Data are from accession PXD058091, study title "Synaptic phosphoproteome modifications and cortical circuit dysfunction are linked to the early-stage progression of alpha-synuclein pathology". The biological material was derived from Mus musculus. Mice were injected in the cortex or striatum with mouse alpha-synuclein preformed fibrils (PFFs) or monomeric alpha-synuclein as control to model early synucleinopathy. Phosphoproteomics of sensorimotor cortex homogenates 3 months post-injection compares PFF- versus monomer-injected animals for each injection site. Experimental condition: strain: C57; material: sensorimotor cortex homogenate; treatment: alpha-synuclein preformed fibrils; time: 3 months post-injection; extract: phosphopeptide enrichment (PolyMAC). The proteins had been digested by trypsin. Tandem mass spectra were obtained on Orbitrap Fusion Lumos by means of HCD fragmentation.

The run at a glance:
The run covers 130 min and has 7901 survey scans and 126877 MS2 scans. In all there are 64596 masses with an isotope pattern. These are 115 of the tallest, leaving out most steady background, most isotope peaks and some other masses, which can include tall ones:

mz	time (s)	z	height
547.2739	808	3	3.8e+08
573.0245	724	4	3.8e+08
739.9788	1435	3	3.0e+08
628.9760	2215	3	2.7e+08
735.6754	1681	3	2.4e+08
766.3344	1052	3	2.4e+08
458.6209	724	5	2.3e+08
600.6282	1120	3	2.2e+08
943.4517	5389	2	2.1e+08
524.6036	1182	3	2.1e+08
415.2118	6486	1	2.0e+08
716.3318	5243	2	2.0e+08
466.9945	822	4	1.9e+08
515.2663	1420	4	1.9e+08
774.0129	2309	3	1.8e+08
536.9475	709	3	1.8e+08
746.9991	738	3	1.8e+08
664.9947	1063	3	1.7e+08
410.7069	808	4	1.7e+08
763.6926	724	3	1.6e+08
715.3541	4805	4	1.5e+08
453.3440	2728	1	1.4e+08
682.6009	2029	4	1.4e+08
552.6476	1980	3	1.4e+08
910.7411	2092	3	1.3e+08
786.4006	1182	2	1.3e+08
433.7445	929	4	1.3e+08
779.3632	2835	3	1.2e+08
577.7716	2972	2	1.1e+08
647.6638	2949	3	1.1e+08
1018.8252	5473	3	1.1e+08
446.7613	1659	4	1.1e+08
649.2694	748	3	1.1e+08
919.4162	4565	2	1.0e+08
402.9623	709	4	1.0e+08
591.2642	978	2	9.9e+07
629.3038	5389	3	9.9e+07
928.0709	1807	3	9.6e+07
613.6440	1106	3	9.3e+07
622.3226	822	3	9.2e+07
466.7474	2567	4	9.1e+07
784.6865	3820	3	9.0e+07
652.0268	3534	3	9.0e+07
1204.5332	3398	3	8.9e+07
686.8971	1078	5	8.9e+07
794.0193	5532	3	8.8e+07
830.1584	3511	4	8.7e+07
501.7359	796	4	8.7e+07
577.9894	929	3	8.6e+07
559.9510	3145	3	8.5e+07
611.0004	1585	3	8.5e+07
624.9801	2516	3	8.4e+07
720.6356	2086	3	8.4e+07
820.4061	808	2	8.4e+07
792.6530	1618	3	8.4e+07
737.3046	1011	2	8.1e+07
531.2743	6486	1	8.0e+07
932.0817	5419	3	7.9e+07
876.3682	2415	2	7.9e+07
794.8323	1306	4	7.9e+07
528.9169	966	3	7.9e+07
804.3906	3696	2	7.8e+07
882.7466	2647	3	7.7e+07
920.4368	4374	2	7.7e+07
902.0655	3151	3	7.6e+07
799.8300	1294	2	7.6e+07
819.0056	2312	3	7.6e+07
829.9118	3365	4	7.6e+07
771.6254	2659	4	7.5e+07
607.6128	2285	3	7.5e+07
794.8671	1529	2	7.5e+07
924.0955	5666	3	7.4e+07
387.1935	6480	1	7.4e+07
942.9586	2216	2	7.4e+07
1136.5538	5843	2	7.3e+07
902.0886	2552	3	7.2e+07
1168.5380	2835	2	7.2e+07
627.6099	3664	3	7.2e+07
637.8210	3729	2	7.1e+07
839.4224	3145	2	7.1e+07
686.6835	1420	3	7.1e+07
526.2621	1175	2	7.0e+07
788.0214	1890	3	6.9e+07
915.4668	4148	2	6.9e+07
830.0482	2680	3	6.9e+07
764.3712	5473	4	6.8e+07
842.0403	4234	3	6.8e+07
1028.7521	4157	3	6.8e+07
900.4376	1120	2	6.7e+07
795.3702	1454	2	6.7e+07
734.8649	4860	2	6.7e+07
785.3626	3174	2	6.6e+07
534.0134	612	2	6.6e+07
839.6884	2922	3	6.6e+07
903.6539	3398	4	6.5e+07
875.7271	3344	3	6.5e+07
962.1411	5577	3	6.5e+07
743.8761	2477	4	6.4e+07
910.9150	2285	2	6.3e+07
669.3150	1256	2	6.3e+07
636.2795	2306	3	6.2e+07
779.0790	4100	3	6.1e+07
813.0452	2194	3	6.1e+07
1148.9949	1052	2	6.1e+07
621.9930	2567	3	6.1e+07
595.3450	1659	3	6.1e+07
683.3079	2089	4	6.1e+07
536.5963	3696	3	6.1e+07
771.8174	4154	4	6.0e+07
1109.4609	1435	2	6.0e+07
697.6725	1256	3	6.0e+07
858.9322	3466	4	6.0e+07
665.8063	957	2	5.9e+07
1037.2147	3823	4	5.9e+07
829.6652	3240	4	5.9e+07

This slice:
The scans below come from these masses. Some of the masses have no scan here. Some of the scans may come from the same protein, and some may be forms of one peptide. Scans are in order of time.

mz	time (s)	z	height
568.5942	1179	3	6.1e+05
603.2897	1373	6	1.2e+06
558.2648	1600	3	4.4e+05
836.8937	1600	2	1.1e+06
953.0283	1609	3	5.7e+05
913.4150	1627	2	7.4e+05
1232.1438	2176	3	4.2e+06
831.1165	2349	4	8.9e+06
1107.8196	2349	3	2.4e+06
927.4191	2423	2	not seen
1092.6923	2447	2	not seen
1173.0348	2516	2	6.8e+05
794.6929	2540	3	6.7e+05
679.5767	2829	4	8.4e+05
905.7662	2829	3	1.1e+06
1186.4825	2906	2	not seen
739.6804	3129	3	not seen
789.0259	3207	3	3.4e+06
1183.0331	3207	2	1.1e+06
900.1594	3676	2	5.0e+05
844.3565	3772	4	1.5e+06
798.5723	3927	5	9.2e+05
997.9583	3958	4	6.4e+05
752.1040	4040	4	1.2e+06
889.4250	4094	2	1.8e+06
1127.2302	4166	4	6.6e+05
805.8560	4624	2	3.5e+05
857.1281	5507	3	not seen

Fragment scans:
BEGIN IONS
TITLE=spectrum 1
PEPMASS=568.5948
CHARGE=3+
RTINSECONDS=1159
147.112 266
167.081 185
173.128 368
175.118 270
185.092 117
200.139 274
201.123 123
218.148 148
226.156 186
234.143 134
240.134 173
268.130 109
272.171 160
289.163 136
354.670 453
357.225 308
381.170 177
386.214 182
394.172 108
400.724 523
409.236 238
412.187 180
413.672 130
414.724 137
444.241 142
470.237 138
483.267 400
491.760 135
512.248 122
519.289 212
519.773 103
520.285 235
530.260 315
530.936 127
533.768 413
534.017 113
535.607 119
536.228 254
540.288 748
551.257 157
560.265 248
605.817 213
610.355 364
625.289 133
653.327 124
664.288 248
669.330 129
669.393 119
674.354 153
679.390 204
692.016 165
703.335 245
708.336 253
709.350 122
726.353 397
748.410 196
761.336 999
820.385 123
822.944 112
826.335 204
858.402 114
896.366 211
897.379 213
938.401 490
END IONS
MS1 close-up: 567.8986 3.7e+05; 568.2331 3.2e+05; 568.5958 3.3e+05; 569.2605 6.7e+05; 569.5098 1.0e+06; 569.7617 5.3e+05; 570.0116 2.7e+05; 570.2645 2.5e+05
Peptide candidates:
* SIRPPQS(+79.97)PPQNC(+57.02)SR, 0.99
Ion assignments: 173.128 a2, 175.118 y1, 201.123 b2, 357.225 b3, 381.170 y6++, 536.228 y4, 625.289 y11-H3PO4++, 664.288 y5, 679.390 b6, 703.335 y12-H3PO4++, 748.410 b7-H3PO4, 761.336 y6, 858.402 y7

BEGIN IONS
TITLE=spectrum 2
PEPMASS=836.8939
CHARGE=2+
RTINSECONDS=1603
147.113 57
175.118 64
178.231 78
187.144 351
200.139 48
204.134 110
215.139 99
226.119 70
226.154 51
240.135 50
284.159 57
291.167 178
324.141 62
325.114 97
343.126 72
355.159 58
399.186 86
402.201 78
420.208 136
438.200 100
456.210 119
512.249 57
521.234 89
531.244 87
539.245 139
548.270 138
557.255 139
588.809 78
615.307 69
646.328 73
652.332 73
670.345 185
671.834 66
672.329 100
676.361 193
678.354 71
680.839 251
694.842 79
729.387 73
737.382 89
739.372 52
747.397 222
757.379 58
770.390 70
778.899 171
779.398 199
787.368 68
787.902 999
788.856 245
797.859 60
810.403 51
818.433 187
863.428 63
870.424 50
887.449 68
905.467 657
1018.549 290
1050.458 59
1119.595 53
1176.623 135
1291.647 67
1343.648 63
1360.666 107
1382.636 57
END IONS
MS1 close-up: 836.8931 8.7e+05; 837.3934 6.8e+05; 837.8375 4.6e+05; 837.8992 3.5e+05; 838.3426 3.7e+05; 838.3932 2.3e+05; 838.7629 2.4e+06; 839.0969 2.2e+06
Peptide candidates:
* TIS(+79.97)DGTISAAKQESGK, 0.99
Ion assignments: 147.113 y1, 187.144 a2, 200.139 internal AK, 204.134 y2, 215.139 b2, 284.159 b3-H3PO4, 291.167 y3, 399.186 b4-H3PO4, 402.201 y4-H2O, 420.208 y4, 456.210 b5-H3PO4, 531.244 y5-NH3, 548.270 y5, 557.255 b6-H3PO4, 588.809 y12++, 646.328 y13++, 670.345 b7-H3PO4, 676.361 y6, 680.839 y14-H3PO4++, 729.387 y7-H2O, 737.382 y15-H3PO4++, 747.397 y7, 757.379 b8-H3PO4, 787.902 precursor-H3PO4++, 818.433 y8, 887.449 y9-H2O, 905.467 y9, 1018.549 y10, 1119.595 y11, 1176.623 y12, 1291.647 y13, 1360.666 y14-H3PO4, 1382.636 b13

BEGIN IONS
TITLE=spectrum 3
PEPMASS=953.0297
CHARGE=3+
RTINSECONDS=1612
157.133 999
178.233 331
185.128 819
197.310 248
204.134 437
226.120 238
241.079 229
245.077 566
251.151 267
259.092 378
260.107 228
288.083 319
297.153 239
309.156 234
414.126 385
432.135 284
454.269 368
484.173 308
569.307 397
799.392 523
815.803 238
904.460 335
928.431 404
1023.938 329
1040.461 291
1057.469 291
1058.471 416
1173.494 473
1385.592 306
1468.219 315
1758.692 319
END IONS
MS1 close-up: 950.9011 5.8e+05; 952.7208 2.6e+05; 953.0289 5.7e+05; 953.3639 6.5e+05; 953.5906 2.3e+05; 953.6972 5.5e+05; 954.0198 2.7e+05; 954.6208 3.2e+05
Peptide candidates:
* LASGDGDEEQDEET(+79.97)EDEETEDHLGK, 0.45
* LAS(+79.97)GDGDEEQDEETEDEETEDHLGK, 0.45
The site of the modification is ambiguous.
Ion assignments for the leading candidate: 157.133 a2, 185.128 b2, 204.134 y2, 288.083 internal DGD, 454.269 y4, 569.307 y5, 799.392 y7, 928.431 y8, 1040.461 y9-NH3, 1057.469 y9

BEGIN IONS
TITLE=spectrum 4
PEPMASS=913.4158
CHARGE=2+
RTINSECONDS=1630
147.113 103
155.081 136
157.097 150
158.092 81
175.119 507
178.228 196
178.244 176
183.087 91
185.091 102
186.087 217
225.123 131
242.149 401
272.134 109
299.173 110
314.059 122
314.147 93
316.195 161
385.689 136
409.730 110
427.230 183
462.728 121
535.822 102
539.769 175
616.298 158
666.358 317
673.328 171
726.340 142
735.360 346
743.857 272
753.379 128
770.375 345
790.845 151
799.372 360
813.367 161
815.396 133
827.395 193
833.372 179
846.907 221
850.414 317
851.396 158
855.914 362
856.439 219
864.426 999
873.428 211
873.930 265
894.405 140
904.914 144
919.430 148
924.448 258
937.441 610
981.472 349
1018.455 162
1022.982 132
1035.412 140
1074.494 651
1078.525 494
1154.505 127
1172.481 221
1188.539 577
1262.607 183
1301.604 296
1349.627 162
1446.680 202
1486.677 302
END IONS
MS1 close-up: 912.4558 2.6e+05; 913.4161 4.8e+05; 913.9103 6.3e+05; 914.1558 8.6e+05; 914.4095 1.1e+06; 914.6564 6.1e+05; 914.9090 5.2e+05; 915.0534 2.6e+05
Peptide candidates:
* IQGQLNHS(+79.97)DSSQYIR, 0.70
* IQGQLNHSDS(+79.97)SQYIR, 0.25
The site of the modification is ambiguous.
Ion assignments for the leading candidate: 158.092 y1-NH3, 175.119 y1, 186.087 internal QG, 225.123 b2-NH3, 242.149 b2, 299.173 b3, 314.147 internal QGQ, 427.230 b4, 666.358 y5, 743.857 y13-H3PO4++, 753.379 y6, 850.414 y7-H2O, 851.396 y7-NH3, 864.426 precursor-H3PO4++, 904.914 precursor-NH3++, 937.441 y8-H3PO4, 1035.412 y8, 1074.494 y9-H3PO4, 1172.481 y9, 1188.539 y10-H3PO4

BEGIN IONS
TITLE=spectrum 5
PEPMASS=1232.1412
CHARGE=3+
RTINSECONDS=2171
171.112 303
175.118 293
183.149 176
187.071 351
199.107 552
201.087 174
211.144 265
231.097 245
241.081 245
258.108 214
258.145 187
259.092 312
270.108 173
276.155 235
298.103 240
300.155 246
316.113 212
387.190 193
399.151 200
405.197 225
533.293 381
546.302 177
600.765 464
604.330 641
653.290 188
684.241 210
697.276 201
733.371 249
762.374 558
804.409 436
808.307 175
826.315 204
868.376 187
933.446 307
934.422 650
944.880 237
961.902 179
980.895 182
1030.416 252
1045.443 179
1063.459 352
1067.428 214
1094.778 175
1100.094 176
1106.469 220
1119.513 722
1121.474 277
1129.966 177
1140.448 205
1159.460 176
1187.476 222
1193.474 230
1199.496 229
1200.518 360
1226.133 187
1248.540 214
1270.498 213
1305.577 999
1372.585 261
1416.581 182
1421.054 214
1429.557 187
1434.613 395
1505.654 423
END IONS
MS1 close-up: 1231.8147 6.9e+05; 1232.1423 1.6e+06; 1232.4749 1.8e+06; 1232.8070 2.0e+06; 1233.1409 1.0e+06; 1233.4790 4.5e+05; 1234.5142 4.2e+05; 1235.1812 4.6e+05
Peptide candidates:
* EGS(+79.97)SEKDEGEQEEEEGETEAEGEGEEAEAKEEK at M+1, 0.90
Ion assignments: 187.071 b2, 258.108 internal AEG, 258.145 y2-H2O, 276.155 y2, 298.103 internal EGE-H2O, 316.113 internal EGE, 387.190 y3-H2O, 405.197 y3, 533.293 y4, 604.330 y5, 653.290 y12++, 684.241 b12-H2O++, 733.371 y6, 804.409 y7, 868.376 y16++, 933.446 y8, 1119.513 y10, 1226.133 precursor-NH3+++, 1248.540 y11, 1305.577 y12, 1434.613 y13, 1505.654 y14

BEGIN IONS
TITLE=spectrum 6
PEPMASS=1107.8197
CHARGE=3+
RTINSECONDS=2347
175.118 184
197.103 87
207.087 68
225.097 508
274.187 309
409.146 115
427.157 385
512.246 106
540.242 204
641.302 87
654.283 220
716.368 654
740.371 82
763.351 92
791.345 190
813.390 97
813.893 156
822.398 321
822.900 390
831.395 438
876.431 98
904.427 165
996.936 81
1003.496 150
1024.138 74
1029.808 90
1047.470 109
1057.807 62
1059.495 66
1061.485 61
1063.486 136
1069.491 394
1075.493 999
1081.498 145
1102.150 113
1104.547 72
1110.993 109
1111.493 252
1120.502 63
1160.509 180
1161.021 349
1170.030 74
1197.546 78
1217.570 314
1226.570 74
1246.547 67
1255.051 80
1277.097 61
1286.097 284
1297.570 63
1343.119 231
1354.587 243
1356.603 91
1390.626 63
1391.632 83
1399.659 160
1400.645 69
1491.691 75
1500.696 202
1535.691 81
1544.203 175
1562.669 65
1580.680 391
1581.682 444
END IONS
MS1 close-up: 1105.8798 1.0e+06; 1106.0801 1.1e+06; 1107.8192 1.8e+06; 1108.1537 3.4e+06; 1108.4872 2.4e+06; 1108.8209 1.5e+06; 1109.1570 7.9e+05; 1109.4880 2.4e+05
Peptide candidates:
* HSSDINHLVTQGRES(+79.97)PEGSYTDDANQEVR, 0.95
Ion assignments: 175.118 y1, 197.103 a2, 207.087 b2-H2O, 225.097 b2, 274.187 y2, 409.146 b4-H2O, 427.157 b4, 512.246 a5, 540.242 b5, 654.283 b6, 716.368 y6, 763.351 a7, 791.345 b7, 813.390 y7-H2O, 822.398 b15-H3PO4++, 822.900 b15-H3PO4++ isotope, 831.395 y7, 876.431 a8, 904.427 b8, 1003.496 b9, 1047.470 y9, 1102.150 precursor-NH3+++, 1104.547 b10, 1110.993 y20-H3PO4++, 1111.493 y20-H3PO4++ isotope, 1297.570 y11, 1354.587 y12, 1562.669 y14-H2O, 1580.680 y14, 1581.682 y14 isotope

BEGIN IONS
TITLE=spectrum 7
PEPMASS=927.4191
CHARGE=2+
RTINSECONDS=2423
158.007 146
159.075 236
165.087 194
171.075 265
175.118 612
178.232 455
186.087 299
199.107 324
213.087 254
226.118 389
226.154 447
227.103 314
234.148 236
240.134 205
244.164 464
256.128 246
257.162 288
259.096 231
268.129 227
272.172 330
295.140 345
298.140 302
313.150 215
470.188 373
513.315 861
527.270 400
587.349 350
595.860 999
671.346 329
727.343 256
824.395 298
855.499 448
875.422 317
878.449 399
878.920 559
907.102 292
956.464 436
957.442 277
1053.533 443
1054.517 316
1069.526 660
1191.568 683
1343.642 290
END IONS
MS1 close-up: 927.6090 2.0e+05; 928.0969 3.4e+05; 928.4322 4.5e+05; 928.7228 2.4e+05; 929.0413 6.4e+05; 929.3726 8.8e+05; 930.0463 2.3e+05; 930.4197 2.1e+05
Peptide candidates: no reliable match

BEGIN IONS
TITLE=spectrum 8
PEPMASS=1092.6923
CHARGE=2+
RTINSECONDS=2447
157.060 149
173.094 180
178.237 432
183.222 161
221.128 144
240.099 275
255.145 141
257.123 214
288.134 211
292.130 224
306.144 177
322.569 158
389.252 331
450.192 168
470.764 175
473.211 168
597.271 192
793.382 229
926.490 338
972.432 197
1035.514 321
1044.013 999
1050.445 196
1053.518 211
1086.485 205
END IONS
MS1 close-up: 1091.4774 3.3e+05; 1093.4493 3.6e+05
Peptide candidates: no confident match

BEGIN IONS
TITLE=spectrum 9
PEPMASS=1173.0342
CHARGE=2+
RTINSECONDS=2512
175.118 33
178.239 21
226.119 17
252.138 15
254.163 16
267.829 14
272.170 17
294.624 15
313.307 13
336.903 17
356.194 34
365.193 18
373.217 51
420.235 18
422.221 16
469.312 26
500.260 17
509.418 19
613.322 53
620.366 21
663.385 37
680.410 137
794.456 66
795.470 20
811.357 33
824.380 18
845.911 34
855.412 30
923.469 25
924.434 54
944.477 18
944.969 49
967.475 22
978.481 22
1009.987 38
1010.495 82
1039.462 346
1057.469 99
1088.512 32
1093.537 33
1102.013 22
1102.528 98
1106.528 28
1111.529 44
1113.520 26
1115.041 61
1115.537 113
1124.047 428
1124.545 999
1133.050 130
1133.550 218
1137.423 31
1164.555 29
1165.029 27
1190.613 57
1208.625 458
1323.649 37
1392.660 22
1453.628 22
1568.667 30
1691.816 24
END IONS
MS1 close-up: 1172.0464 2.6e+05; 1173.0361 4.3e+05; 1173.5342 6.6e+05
Peptide candidates:
* VEMPRQNS(+79.97)DPTSENPPLPTR, 0.99
Ion assignments: 175.118 y1, 254.163 internal PR, 356.194 y3-NH3, 373.217 y3, 663.385 y6-NH3, 680.410 y6, 794.456 y7, 855.412 b7, 924.434 b8-H3PO4, 944.477 y17-H3PO4++, 1009.987 y18-H3PO4++, 1010.495 y18-H3PO4++ isotope, 1039.462 b9-H3PO4, 1124.047 precursor-H3PO4++, 1124.545 precursor-H3PO4++ isotope, 1137.423 b9, 1190.613 y11-H2O, 1208.625 y11, 1323.649 y12, 1392.660 y13-H3PO4, 1453.628 b13-H3PO4

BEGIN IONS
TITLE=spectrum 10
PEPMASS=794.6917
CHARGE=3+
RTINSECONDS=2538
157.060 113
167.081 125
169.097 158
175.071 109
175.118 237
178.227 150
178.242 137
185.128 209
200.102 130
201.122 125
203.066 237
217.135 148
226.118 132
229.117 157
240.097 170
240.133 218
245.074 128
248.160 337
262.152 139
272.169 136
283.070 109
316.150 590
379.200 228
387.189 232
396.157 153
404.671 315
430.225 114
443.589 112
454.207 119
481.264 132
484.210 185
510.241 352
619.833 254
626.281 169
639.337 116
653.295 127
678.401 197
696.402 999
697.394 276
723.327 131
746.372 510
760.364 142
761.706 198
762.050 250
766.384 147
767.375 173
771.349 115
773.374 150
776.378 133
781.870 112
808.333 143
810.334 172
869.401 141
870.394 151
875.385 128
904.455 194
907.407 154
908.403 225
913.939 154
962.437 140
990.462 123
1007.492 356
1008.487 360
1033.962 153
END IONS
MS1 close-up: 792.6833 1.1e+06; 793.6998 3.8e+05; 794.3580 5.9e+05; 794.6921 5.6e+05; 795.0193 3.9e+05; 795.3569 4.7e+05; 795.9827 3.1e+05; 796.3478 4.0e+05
Peptide candidates:
* SDIAAAQQSGM(+15.99)SLSNS(+79.97)KVMMTK at M+1, 0.65
* SDIAAAQQSGM(+15.99)SLS(+79.97)NSKVMMTK at M+1, 0.10
The site of the modification is ambiguous.
Ion assignments for the leading candidate: 175.071 a2, 203.066 b2, 248.160 y2, 316.150 b3, 379.200 y3, 387.189 b4, 510.241 y4, 653.295 y11++, 1007.492 y9-H3PO4, 1008.487 y9-H3PO4 isotope

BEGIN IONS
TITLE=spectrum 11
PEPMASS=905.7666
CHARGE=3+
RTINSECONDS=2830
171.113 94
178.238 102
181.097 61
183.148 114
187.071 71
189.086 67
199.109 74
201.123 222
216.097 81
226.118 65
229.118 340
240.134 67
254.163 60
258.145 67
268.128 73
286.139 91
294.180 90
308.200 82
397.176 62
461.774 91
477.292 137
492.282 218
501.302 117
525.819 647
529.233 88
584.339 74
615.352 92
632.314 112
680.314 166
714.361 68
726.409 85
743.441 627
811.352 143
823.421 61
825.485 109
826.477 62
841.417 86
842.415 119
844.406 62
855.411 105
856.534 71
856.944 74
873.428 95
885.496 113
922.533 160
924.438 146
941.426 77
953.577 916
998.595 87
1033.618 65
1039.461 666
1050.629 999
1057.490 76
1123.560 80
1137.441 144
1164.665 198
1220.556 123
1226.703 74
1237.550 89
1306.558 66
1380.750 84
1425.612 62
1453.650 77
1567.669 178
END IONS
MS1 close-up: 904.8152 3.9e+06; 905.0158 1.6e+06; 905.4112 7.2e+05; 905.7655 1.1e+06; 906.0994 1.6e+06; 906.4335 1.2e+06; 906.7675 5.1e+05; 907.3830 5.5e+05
Relative to scan 9, the neutral mass is about 370.22 Da heavier. Shared peaks include that scan's b7 and b9. Shifted by that mass: that scan's y3 to 743.441 (y6 here), y6 to 1050.629 (y9 here), y7 to 1164.665 (y10 here).
Peptide candidates:
* VEMPRQNS(+79.97)DPTSENPPLPTRIEK, 0.98
Ion assignments: 171.113 internal PT-CO, 181.097 internal PT-H2O, 189.086 internal TS, 199.109 internal PT, 201.123 a2, 229.118 b2, 254.163 internal PR, 258.145 y2-H2O, 268.128 internal PTS-H2O, 286.139 internal PTS, 477.292 y8++, 525.819 y9++, 726.409 y6-NH3, 743.441 y6, 855.411 b7, 856.534 y7, 924.438 b8-H3PO4, 953.577 y8, 1039.461 b9-H3PO4, 1050.629 y9, 1137.441 b9, 1164.665 y10, 1220.556 b21++, 1237.550 b11-H3PO4, 1380.750 y12, 1453.650 b13-H3PO4, 1567.669 b14-H3PO4

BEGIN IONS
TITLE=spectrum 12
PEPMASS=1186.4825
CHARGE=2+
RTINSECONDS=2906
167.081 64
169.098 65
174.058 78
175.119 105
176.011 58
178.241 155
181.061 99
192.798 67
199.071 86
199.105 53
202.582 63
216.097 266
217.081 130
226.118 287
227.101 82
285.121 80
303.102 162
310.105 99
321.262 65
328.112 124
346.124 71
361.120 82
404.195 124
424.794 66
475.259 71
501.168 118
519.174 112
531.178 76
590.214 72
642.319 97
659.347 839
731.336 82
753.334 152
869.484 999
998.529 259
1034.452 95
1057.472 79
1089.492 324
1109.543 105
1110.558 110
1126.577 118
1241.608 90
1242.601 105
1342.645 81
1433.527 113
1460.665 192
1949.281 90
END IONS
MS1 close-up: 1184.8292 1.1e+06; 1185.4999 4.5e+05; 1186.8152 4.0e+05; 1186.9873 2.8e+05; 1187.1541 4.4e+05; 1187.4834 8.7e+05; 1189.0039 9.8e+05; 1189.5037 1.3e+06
Peptide candidates:
* (+42.01)-METDAPQPGLASPDS(+79.97)PHDPC(+57.02)K, 0.70
* (+42.01)-METDAPQPGLAS(+79.97)PDSPHDPC(+57.02)K, 0.20
The site of the modification is ambiguous.
Ion assignments for the leading candidate: 174.058 b1, 303.102 b2, 404.195 y3, 501.168 b4-H2O, 519.174 b4, 590.214 b5, 753.334 y6

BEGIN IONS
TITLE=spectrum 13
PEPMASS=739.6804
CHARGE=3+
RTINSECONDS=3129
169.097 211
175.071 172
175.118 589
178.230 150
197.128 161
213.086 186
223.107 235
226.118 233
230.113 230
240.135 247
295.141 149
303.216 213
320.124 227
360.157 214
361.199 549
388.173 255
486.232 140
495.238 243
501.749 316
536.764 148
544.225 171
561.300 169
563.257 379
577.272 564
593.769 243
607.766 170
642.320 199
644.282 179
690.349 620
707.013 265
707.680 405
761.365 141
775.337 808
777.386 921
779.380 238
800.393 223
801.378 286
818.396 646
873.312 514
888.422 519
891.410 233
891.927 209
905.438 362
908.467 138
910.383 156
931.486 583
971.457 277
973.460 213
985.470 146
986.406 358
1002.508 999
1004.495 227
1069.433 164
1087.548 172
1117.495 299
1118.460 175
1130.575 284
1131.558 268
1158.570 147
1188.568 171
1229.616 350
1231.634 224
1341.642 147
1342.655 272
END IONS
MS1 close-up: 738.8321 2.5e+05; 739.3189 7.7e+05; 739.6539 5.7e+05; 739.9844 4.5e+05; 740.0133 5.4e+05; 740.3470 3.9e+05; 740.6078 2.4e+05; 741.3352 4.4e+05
Peptide candidates:
* RSYSS(+79.97)PDITQALQEEEKR, 0.60
* RSYS(+79.97)SPDITQALQEEEKR, 0.25
* RS(+79.97)YSSPDITQALQEEEKR, 0.10
The site of the modification is ambiguous.
Ion assignments for the leading candidate: 175.118 y1, 213.086 internal PD, 230.113 internal TQ, 303.216 y2, 388.173 b7-H3PO4++, 495.238 b9-H3PO4++, 544.225 b9++, 561.300 y4, 563.257 b5-H3PO4, 690.349 y5, 707.013 precursor-H3PO4+++, 775.337 b7-H3PO4, 800.393 y6-H2O, 801.378 y6-NH3, 818.396 y6, 873.312 b7, 888.422 b8-H3PO4, 931.486 y7, 986.406 b8, 1002.508 y8, 1069.433 b9-H2O, 1130.575 y9, 1188.568 b11-H3PO4, 1231.634 y10

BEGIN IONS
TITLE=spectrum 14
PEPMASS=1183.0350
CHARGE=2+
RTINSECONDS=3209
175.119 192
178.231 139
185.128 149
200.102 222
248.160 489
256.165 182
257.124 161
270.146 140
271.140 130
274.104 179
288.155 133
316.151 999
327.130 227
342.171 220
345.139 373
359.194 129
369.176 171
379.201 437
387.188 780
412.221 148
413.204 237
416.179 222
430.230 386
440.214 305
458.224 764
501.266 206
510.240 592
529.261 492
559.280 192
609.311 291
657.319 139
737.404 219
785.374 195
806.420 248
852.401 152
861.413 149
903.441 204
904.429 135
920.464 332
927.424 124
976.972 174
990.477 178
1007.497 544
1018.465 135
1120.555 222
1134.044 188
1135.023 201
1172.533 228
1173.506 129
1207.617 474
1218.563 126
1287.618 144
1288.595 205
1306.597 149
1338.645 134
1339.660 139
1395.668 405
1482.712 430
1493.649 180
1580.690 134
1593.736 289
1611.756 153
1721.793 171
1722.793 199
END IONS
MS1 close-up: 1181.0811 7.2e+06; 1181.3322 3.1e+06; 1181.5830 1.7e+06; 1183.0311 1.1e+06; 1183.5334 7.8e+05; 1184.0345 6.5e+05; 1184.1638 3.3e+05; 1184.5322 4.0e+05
Peptide candidates:
* SDIAAAQQSGMSLSNS(+79.97)KVMMTK, 0.95
Ion assignments: 185.128 internal IA, 200.102 internal AQ, 248.160 y2, 256.165 internal IAA, 257.124 internal QQ, 271.140 internal AAQ, 288.155 a3, 316.151 b3, 359.194 a4, 369.176 b4-H2O, 379.201 y3, 387.188 b4, 430.230 a5, 440.214 b5-H2O, 458.224 b5, 501.266 a6, 510.240 y4, 529.261 b6, 609.311 y5, 657.319 b7, 737.404 y6, 785.374 b8, 806.420 y7-H3PO4, 920.464 y8-H3PO4, 1007.497 y9-H3PO4, 1134.044 precursor-H3PO4++, 1207.617 y11-H3PO4, 1218.563 y10, 1395.668 y13-H3PO4, 1482.712 y14-H3PO4, 1493.649 y13, 1580.690 y14

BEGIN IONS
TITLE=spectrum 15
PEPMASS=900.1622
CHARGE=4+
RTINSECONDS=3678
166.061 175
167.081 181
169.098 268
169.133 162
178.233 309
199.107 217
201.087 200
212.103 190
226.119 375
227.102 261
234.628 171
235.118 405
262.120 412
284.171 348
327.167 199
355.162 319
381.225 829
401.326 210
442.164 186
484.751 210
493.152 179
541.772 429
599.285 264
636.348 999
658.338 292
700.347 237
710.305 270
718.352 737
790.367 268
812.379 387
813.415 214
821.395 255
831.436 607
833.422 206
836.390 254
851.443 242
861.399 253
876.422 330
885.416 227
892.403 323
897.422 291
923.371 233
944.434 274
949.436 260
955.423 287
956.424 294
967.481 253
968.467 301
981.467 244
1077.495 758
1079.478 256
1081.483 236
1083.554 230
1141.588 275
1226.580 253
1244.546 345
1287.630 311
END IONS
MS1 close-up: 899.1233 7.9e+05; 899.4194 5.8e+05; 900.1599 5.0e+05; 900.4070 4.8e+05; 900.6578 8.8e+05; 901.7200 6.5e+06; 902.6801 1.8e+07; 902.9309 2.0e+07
Peptide candidates:
* FRTPSELHNDNFS(+79.97)LSTIAEGSHPNDDPSAPHK, 0.45
* FRTPSELHNDNFSLS(+79.97)TIAEGSHPNDDPSAPHK, 0.25
* FRTPSELHNDNFSLST(+79.97)IAEGSHPNDDPSAPHK, 0.10
* FRTPSELHNDNFSLSTIAEGS(+79.97)HPNDDPSAPHK, 0.05
The site of the modification is ambiguous.
Ion assignments for the leading candidate: 284.171 y2, 381.225 y3, 484.751 b8++, 541.772 b9++, 599.285 b10++, 636.348 y6, 700.347 b6-H2O, 718.352 b6, 831.436 b7, 836.390 y16++, 1077.495 y10

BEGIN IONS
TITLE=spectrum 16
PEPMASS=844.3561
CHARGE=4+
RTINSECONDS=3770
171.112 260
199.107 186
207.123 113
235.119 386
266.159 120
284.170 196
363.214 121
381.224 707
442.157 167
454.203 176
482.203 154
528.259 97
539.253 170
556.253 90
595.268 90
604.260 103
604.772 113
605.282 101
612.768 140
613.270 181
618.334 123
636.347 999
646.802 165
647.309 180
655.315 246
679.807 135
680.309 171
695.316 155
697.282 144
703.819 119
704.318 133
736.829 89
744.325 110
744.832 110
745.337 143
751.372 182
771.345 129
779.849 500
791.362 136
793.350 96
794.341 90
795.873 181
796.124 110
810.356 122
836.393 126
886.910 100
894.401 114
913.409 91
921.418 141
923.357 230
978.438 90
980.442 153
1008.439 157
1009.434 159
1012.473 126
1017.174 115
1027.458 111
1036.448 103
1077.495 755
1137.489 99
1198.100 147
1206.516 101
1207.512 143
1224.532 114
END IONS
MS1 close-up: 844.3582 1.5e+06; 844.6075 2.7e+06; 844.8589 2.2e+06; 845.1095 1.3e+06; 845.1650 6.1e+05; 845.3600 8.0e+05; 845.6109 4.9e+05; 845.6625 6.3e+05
Peptide candidates:
* TPSELHNDNFS(+79.97)LS(+79.97)TIAEGSHPNDDPSAPHK, 0.90
Ion assignments: 171.112 a2, 199.107 b2, 207.123 internal HP-CO, 235.119 internal HP, 266.159 y2-H2O, 284.170 y2, 363.214 y3-H2O, 381.224 y3, 442.157 internal PNDD, 528.259 b5, 539.253 y10++, 612.768 b11-H3PO4++, 613.270 b11-H3PO4++ isotope, 618.334 y6-H2O, 636.347 y6, 647.309 b6-H2O, 679.807 y13++, 680.309 y13++ isotope, 744.325 y14++, 744.832 y14++ isotope, 745.337 y14++ 2nd isotope, 751.372 y7, 771.345 y15-NH3++, 779.849 y15++, 836.393 y16++, 886.910 y17++, 894.401 b8, 921.418 y18-H3PO4++, 980.442 y9, 1008.439 b9, 1009.434 b9 isotope, 1077.495 y10, 1137.489 b10-H2O, 1224.532 b11-H3PO4

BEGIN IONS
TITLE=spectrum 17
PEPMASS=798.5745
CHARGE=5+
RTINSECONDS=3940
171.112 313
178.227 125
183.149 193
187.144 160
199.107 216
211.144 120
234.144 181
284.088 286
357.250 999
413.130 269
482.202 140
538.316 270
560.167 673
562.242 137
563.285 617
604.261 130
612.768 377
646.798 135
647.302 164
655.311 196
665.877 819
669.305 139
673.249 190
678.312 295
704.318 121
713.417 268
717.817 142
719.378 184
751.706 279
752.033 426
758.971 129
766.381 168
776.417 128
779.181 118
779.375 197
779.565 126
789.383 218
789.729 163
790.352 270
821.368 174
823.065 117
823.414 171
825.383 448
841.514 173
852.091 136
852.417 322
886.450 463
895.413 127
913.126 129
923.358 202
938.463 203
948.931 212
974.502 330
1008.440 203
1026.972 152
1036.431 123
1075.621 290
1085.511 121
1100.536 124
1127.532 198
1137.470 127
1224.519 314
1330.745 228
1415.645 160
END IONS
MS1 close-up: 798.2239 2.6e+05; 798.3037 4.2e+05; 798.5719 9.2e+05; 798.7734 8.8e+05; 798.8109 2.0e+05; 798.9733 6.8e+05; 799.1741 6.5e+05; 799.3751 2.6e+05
Peptide candidates:
* TPSELHNDNFS(+79.97)LSTIAEGSHPNDDPSAPHKIQDPLK, 0.60
* TPS(+79.97)ELHNDNFSLSTIAEGSHPNDDPSAPHKIQDPLK, 0.10
* TPSELHNDNFSLSTIAEGS(+79.97)HPNDDPSAPHKIQDPLK, 0.05
* T(+79.97)PSELHNDNFSLSTIAEGSHPNDDPSAPHKIQDPLK, 0.05
The site of the modification is ambiguous.
Ion assignments for the leading candidate: 171.112 a2, 183.149 internal PL-CO, 199.107 b2, 211.144 internal PL, 357.250 y3, 538.316 y9++, 612.768 b11-H3PO4++, 665.877 y12++, 669.305 b12-H3PO4++, 713.417 y6, 719.378 internal PHKIQD, 751.706 y21+++, 779.375 b7, 789.383 y22+++, 823.065 y23+++, 841.514 y7, 852.091 y24+++, 886.450 y16++, 1008.440 b9, 1075.621 y9, 1224.519 b11-H3PO4, 1330.745 y12

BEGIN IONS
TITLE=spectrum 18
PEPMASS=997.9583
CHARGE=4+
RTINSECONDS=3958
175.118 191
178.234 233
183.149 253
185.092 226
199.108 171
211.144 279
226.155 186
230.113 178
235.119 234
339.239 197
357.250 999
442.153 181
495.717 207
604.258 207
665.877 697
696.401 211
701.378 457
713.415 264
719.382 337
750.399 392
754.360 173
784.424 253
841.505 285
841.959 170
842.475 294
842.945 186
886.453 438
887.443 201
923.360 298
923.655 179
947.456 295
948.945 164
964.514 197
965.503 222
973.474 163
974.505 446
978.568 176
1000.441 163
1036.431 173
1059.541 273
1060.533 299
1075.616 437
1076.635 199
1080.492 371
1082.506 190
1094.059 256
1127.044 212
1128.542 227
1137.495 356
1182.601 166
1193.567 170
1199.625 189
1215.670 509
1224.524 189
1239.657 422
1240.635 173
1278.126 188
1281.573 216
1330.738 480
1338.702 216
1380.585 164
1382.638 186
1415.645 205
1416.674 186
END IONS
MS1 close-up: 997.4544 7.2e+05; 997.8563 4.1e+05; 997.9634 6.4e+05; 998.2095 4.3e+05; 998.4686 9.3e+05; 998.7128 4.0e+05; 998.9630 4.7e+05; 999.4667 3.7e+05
Peptide candidates:
* TPS(+79.97)ELHNDNFSLSTIAEGSHPNDDPSAPHKIQDPLK, 0.45
* T(+79.97)PSELHNDNFSLSTIAEGSHPNDDPSAPHKIQDPLK, 0.40
The site of the modification is ambiguous.
Ion assignments for the leading candidate: 199.108 b2, 339.239 y3-H2O, 357.250 y3, 442.153 internal PNDD, 495.717 b9-H3PO4++, 665.877 y12++, 696.401 y6-NH3, 713.415 y6, 719.382 internal PHKIQD, 841.505 y7, 886.453 y16++, 973.474 precursor-H3PO4++++, 978.568 y8, 1075.616 y9, 1082.506 y20-H2O++, 1127.044 y21++, 1137.495 b10-H3PO4, 1215.670 y11-H2O, 1224.524 b11-H3PO4, 1281.573 b35+++, 1330.738 y12

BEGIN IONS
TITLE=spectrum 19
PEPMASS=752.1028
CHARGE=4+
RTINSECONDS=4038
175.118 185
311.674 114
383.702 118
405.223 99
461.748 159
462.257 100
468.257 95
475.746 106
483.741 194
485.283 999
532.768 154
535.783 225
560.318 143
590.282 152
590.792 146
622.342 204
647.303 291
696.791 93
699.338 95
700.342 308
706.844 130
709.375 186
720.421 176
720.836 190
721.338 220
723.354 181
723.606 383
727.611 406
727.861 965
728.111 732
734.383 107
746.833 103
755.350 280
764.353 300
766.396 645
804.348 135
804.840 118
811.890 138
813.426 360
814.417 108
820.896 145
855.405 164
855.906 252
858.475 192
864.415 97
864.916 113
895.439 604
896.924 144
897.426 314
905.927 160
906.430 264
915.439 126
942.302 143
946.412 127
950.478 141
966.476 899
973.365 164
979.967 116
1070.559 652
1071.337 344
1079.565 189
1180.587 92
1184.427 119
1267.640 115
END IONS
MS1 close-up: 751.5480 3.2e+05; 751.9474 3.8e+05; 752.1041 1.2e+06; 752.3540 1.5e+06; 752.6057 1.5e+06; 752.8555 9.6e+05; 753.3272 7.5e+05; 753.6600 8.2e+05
Peptide candidates:
* FRTPS(+79.97)ELHNDNFSLSTIAEGSHPNVR, 0.85
* FRT(+79.97)PSELHNDNFSLSTIAEGSHPNVR, 0.10
The site of the modification is ambiguous.
Ion assignments for the leading candidate: 175.118 y1, 311.674 y5++, 383.702 y7++, 405.223 b3, 468.257 y4-NH3, 475.746 b8-H3PO4++, 483.741 y9++, 485.283 y4, 532.768 b9-H3PO4++, 590.282 b10-H3PO4++, 622.342 y5, 647.303 b11-H3PO4++, 700.342 b6-H3PO4, 709.375 y6, 720.836 b12-H3PO4++, 721.338 b12-H3PO4++ isotope, 727.611 precursor-H3PO4++++, 727.861 precursor-H3PO4++++ isotope, 728.111 precursor-H3PO4++++ 2nd isotope, 734.383 y14++, 764.353 b13-H3PO4++, 766.396 y7, 813.426 b7-H3PO4, 820.896 b14-H3PO4++, 864.415 b15-H3PO4++, 864.916 b15-H3PO4++ isotope, 895.439 y8, 950.478 b8-H3PO4, 966.476 y9, 1079.565 y10, 1267.640 y12

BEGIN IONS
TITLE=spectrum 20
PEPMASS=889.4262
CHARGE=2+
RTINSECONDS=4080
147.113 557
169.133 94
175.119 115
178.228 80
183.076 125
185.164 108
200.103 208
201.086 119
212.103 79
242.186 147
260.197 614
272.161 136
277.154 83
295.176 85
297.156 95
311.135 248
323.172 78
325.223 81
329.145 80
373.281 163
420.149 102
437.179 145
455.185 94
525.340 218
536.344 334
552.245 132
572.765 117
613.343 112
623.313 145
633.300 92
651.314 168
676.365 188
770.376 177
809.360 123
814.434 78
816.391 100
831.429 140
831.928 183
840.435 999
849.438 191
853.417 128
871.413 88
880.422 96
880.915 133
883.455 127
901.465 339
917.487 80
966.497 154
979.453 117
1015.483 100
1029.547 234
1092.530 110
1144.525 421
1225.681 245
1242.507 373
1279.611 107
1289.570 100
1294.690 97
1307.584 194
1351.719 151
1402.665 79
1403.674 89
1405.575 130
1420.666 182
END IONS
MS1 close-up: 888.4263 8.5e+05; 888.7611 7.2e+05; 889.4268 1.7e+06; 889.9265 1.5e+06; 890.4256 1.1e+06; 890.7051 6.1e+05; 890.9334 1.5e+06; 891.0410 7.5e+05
Peptide candidates:
* (+42.01)-GTQGS(+79.97)PVKSYDYLLK, 0.99
Ion assignments: 147.113 y1, 183.076 b2-H2O, 201.086 b2, 242.186 y2-H2O, 260.197 y2, 277.154 internal YL, 311.135 b3-H2O, 325.223 internal PVK, 329.145 b3, 373.281 y3, 455.185 b5-H3PO4, 536.344 y4, 552.245 b6-H3PO4, 572.765 b11-H3PO4++, 613.343 y10++, 651.314 b7-H3PO4, 676.365 y12-H3PO4++, 814.434 y6, 840.435 precursor-H3PO4++, 880.422 precursor-H2O++, 880.915 precursor-NH3++, 883.455 y7-H2O, 901.465 y7, 1144.525 b11-H3PO4, 1225.681 y10, 1242.507 b11, 1307.584 b12-H3PO4, 1351.719 y12-H3PO4, 1405.575 b12, 1420.666 b13-H3PO4

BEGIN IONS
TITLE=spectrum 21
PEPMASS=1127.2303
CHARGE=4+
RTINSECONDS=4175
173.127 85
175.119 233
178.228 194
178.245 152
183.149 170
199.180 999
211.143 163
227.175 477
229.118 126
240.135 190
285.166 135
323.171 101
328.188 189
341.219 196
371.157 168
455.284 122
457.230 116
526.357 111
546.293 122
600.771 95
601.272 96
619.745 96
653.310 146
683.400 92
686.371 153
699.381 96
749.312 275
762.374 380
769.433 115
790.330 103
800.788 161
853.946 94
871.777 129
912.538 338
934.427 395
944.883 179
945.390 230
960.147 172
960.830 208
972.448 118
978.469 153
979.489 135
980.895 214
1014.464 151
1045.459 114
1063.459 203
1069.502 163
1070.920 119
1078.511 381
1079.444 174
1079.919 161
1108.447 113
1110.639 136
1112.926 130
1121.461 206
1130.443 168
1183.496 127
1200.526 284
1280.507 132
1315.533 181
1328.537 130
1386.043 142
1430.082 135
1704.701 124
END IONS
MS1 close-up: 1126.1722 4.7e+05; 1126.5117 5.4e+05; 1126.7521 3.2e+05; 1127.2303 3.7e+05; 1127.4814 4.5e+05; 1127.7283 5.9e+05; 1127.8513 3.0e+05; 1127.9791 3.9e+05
Peptide candidates:
* LILDVEKTPTPLMANDS(+79.97)TETS(+79.97)EAGEEEEDHEGDSENKER at M+1, 0.20
* LILDVEKTPTPLMANDST(+79.97)ETS(+79.97)EAGEEEEDHEGDSENKER at M+1, 0.10
* LILDVEKTPTPLMANDS(+79.97)T(+79.97)ETSEAGEEEEDHEGDSENKER at M+1, 0.10
* LILDVEKTPTPLMANDS(+79.97)TET(+79.97)SEAGEEEEDHEGDSENKER at M+1, 0.10
The site of the modification is ambiguous.
Ion assignments for the leading candidate: 175.119 y1, 199.180 a2, 227.175 b2, 328.188 internal LDV, 455.284 b4, 457.230 internal LDVE, 546.293 y4, 600.771 y10++, 601.272 y10++ isotope, 683.400 b6, 762.374 y6, 912.538 b8, 934.427 y8, 944.883 y16++, 945.390 y16++ isotope, 1045.459 y9-H2O, 1063.459 y9, 1079.444 y19-H3PO4++, 1110.639 b10, 1183.496 y10-NH3, 1200.526 y10, 1315.533 y11

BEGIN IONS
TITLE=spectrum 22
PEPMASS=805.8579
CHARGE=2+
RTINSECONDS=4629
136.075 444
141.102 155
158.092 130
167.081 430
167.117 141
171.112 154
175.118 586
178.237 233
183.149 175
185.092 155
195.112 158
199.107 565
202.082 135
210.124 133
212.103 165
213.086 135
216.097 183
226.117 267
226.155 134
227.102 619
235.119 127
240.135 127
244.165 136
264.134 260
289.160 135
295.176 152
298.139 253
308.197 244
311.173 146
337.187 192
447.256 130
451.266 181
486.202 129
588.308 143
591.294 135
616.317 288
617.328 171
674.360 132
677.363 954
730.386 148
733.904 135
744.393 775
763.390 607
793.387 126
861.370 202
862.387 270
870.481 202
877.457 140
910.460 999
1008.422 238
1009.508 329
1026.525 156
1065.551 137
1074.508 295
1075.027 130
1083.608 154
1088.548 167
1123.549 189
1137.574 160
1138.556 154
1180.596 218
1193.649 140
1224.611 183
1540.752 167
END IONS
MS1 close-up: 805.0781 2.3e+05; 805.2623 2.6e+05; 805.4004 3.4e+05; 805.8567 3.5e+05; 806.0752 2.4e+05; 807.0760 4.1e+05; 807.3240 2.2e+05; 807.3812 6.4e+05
Peptide candidates:
* SGGSSQVFFMT(+79.97)LNR, 0.99
Ion assignments: 158.092 y1-NH3, 175.118 y1, 202.082 b3, 289.160 y2, 486.202 b6-H2O, 616.317 y5-H3PO4, 763.390 y6-H3PO4, 861.370 y6, 910.460 y7-H3PO4, 1008.422 y7, 1137.574 y9-H3PO4, 1224.611 y10-H3PO4

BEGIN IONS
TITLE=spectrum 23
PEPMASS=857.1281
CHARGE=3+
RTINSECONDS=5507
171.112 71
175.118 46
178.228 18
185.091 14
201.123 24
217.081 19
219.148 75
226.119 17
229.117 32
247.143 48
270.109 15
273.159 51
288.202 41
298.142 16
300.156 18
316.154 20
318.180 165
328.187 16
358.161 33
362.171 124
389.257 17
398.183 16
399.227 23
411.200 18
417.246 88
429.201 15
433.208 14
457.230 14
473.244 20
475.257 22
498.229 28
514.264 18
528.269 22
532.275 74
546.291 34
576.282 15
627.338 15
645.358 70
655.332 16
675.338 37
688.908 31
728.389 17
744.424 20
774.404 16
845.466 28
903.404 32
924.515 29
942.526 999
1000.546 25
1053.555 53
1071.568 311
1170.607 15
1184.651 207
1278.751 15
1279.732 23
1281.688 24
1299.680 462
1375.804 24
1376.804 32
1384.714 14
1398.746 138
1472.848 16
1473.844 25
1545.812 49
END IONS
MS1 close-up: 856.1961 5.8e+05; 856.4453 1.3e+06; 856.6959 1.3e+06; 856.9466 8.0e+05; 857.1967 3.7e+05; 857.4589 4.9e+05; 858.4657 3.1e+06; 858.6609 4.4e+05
Peptide candidates:
* ERET(+79.97)PPLPPPPPAANLLLLGPSGR, 0.85
Ion assignments: 175.118 y1, 298.142 b5-H3PO4++, 473.244 y5, 498.229 b4-H3PO4, 903.404 b7, 1278.751 y13, 1375.804 y14, 1376.804 y14 isotope, 1472.848 y15, 1473.844 y15 isotope

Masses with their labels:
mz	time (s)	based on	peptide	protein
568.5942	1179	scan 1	SIRPPQS(+79.97)PPQNC(+57.02)SR	Rab40c
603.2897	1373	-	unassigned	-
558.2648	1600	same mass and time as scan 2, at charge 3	TIS(+79.97)DGTISAAKQESGK	Fnbp1l
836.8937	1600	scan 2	TIS(+79.97)DGTISAAKQESGK	Fnbp1l
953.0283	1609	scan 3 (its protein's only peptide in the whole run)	LASGDGDEEQDEET(+79.97)EDEETEDHLGK (site uncertain)	Ddx10 (rests on one peptide)
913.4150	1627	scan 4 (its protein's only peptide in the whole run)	IQGQLNHS(+79.97)DSSQYIR (site uncertain)	Evi5l (rests on one peptide)
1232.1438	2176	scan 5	EGS(+79.97)SEKDEGEQEEEEGETEAEGEGEEAEAKEEK at M+1	Nefm
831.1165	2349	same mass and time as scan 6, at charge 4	HSSDINHLVTQGRES(+79.97)PEGSYTDDANQEVR	Fnbp1l
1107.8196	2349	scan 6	HSSDINHLVTQGRES(+79.97)PEGSYTDDANQEVR	Fnbp1l
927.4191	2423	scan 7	unassigned	-
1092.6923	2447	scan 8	unassigned	-
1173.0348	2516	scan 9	VEMPRQNS(+79.97)DPTSENPPLPTR	Tnik
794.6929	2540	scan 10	SDIAAAQQSGM(+15.99)SLSNS(+79.97)KVMMTK at M+1 (uncertain)	Septin8, if the peptide is right
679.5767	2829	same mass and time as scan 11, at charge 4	VEMPRQNS(+79.97)DPTSENPPLPTRIEK	Tnik
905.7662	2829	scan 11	VEMPRQNS(+79.97)DPTSENPPLPTRIEK	Tnik
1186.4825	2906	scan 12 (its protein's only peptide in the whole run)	(+42.01)-METDAPQPGLASPDS(+79.97)PHDPC(+57.02)K (site uncertain)	Msi1 (rests on one peptide)
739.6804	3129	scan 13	RSYSS(+79.97)PDITQALQEEEKR (site uncertain)	Usp8
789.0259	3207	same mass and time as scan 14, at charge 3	SDIAAAQQSGMSLSNS(+79.97)KVMMTK	Septin8
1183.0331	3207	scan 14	SDIAAAQQSGMSLSNS(+79.97)KVMMTK	Septin8
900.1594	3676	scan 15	FRTPSELHNDNFS(+79.97)LSTIAEGSHPNDDPSAPHK (site uncertain)	Cspg5
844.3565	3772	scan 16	TPSELHNDNFS(+79.97)LS(+79.97)TIAEGSHPNDDPSAPHK	Cspg5
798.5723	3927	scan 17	TPSELHNDNFS(+79.97)LSTIAEGSHPNDDPSAPHKIQDPLK (uncertain)	Cspg5, if the peptide is right
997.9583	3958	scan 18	TPS(+79.97)ELHNDNFSLSTIAEGSHPNDDPSAPHKIQDPLK (site uncertain)	Cspg5
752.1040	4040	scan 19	FRTPS(+79.97)ELHNDNFSLSTIAEGSHPNVR (site uncertain)	Cspg5
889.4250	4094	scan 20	(+42.01)-GTQGS(+79.97)PVKSYDYLLK	Rab40c
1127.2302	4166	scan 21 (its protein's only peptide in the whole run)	LILDVEKTPTPLMANDS(+79.97)TETS(+79.97)EAGEEEEDHEGDSENKER at M+1 (only a guess)	Vat1l, if the peptide is right (rests on one peptide)
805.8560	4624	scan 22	SGGSSQVFFMT(+79.97)LNR	Tnik
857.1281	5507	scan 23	ERET(+79.97)PPLPPPPPAANLLLLGPSGR	Nyap1

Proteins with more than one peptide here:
- Scans 1 and 20: 2 peptides of Ras-related protein Rab-40C (Rab40c, Q8VHQ4). These scans cover residues 2-16 and 262-275 of its 281 residues.
- Scans 2 and 6: 2 peptides of Formin-binding protein 1-like (Fnbp1l, Q8K012). These scans cover residues 293-308 and 487-515 of its 605 residues.
- Scans 9, 11 and 22: 3 peptides of Traf2 and NCK-interacting protein kinase (Tnik, P83510). These scans cover residues 604-626 and 1304-1317 of its 1323 residues.
- Scans 15, 16 and 18: 3 peptides of Isoform 2 of Chondroitin sulfate proteoglycan 5 (Cspg5, Q71M36-2). These scans cover residues 463-500 of its 539 residues. Scan 17 may belong here too.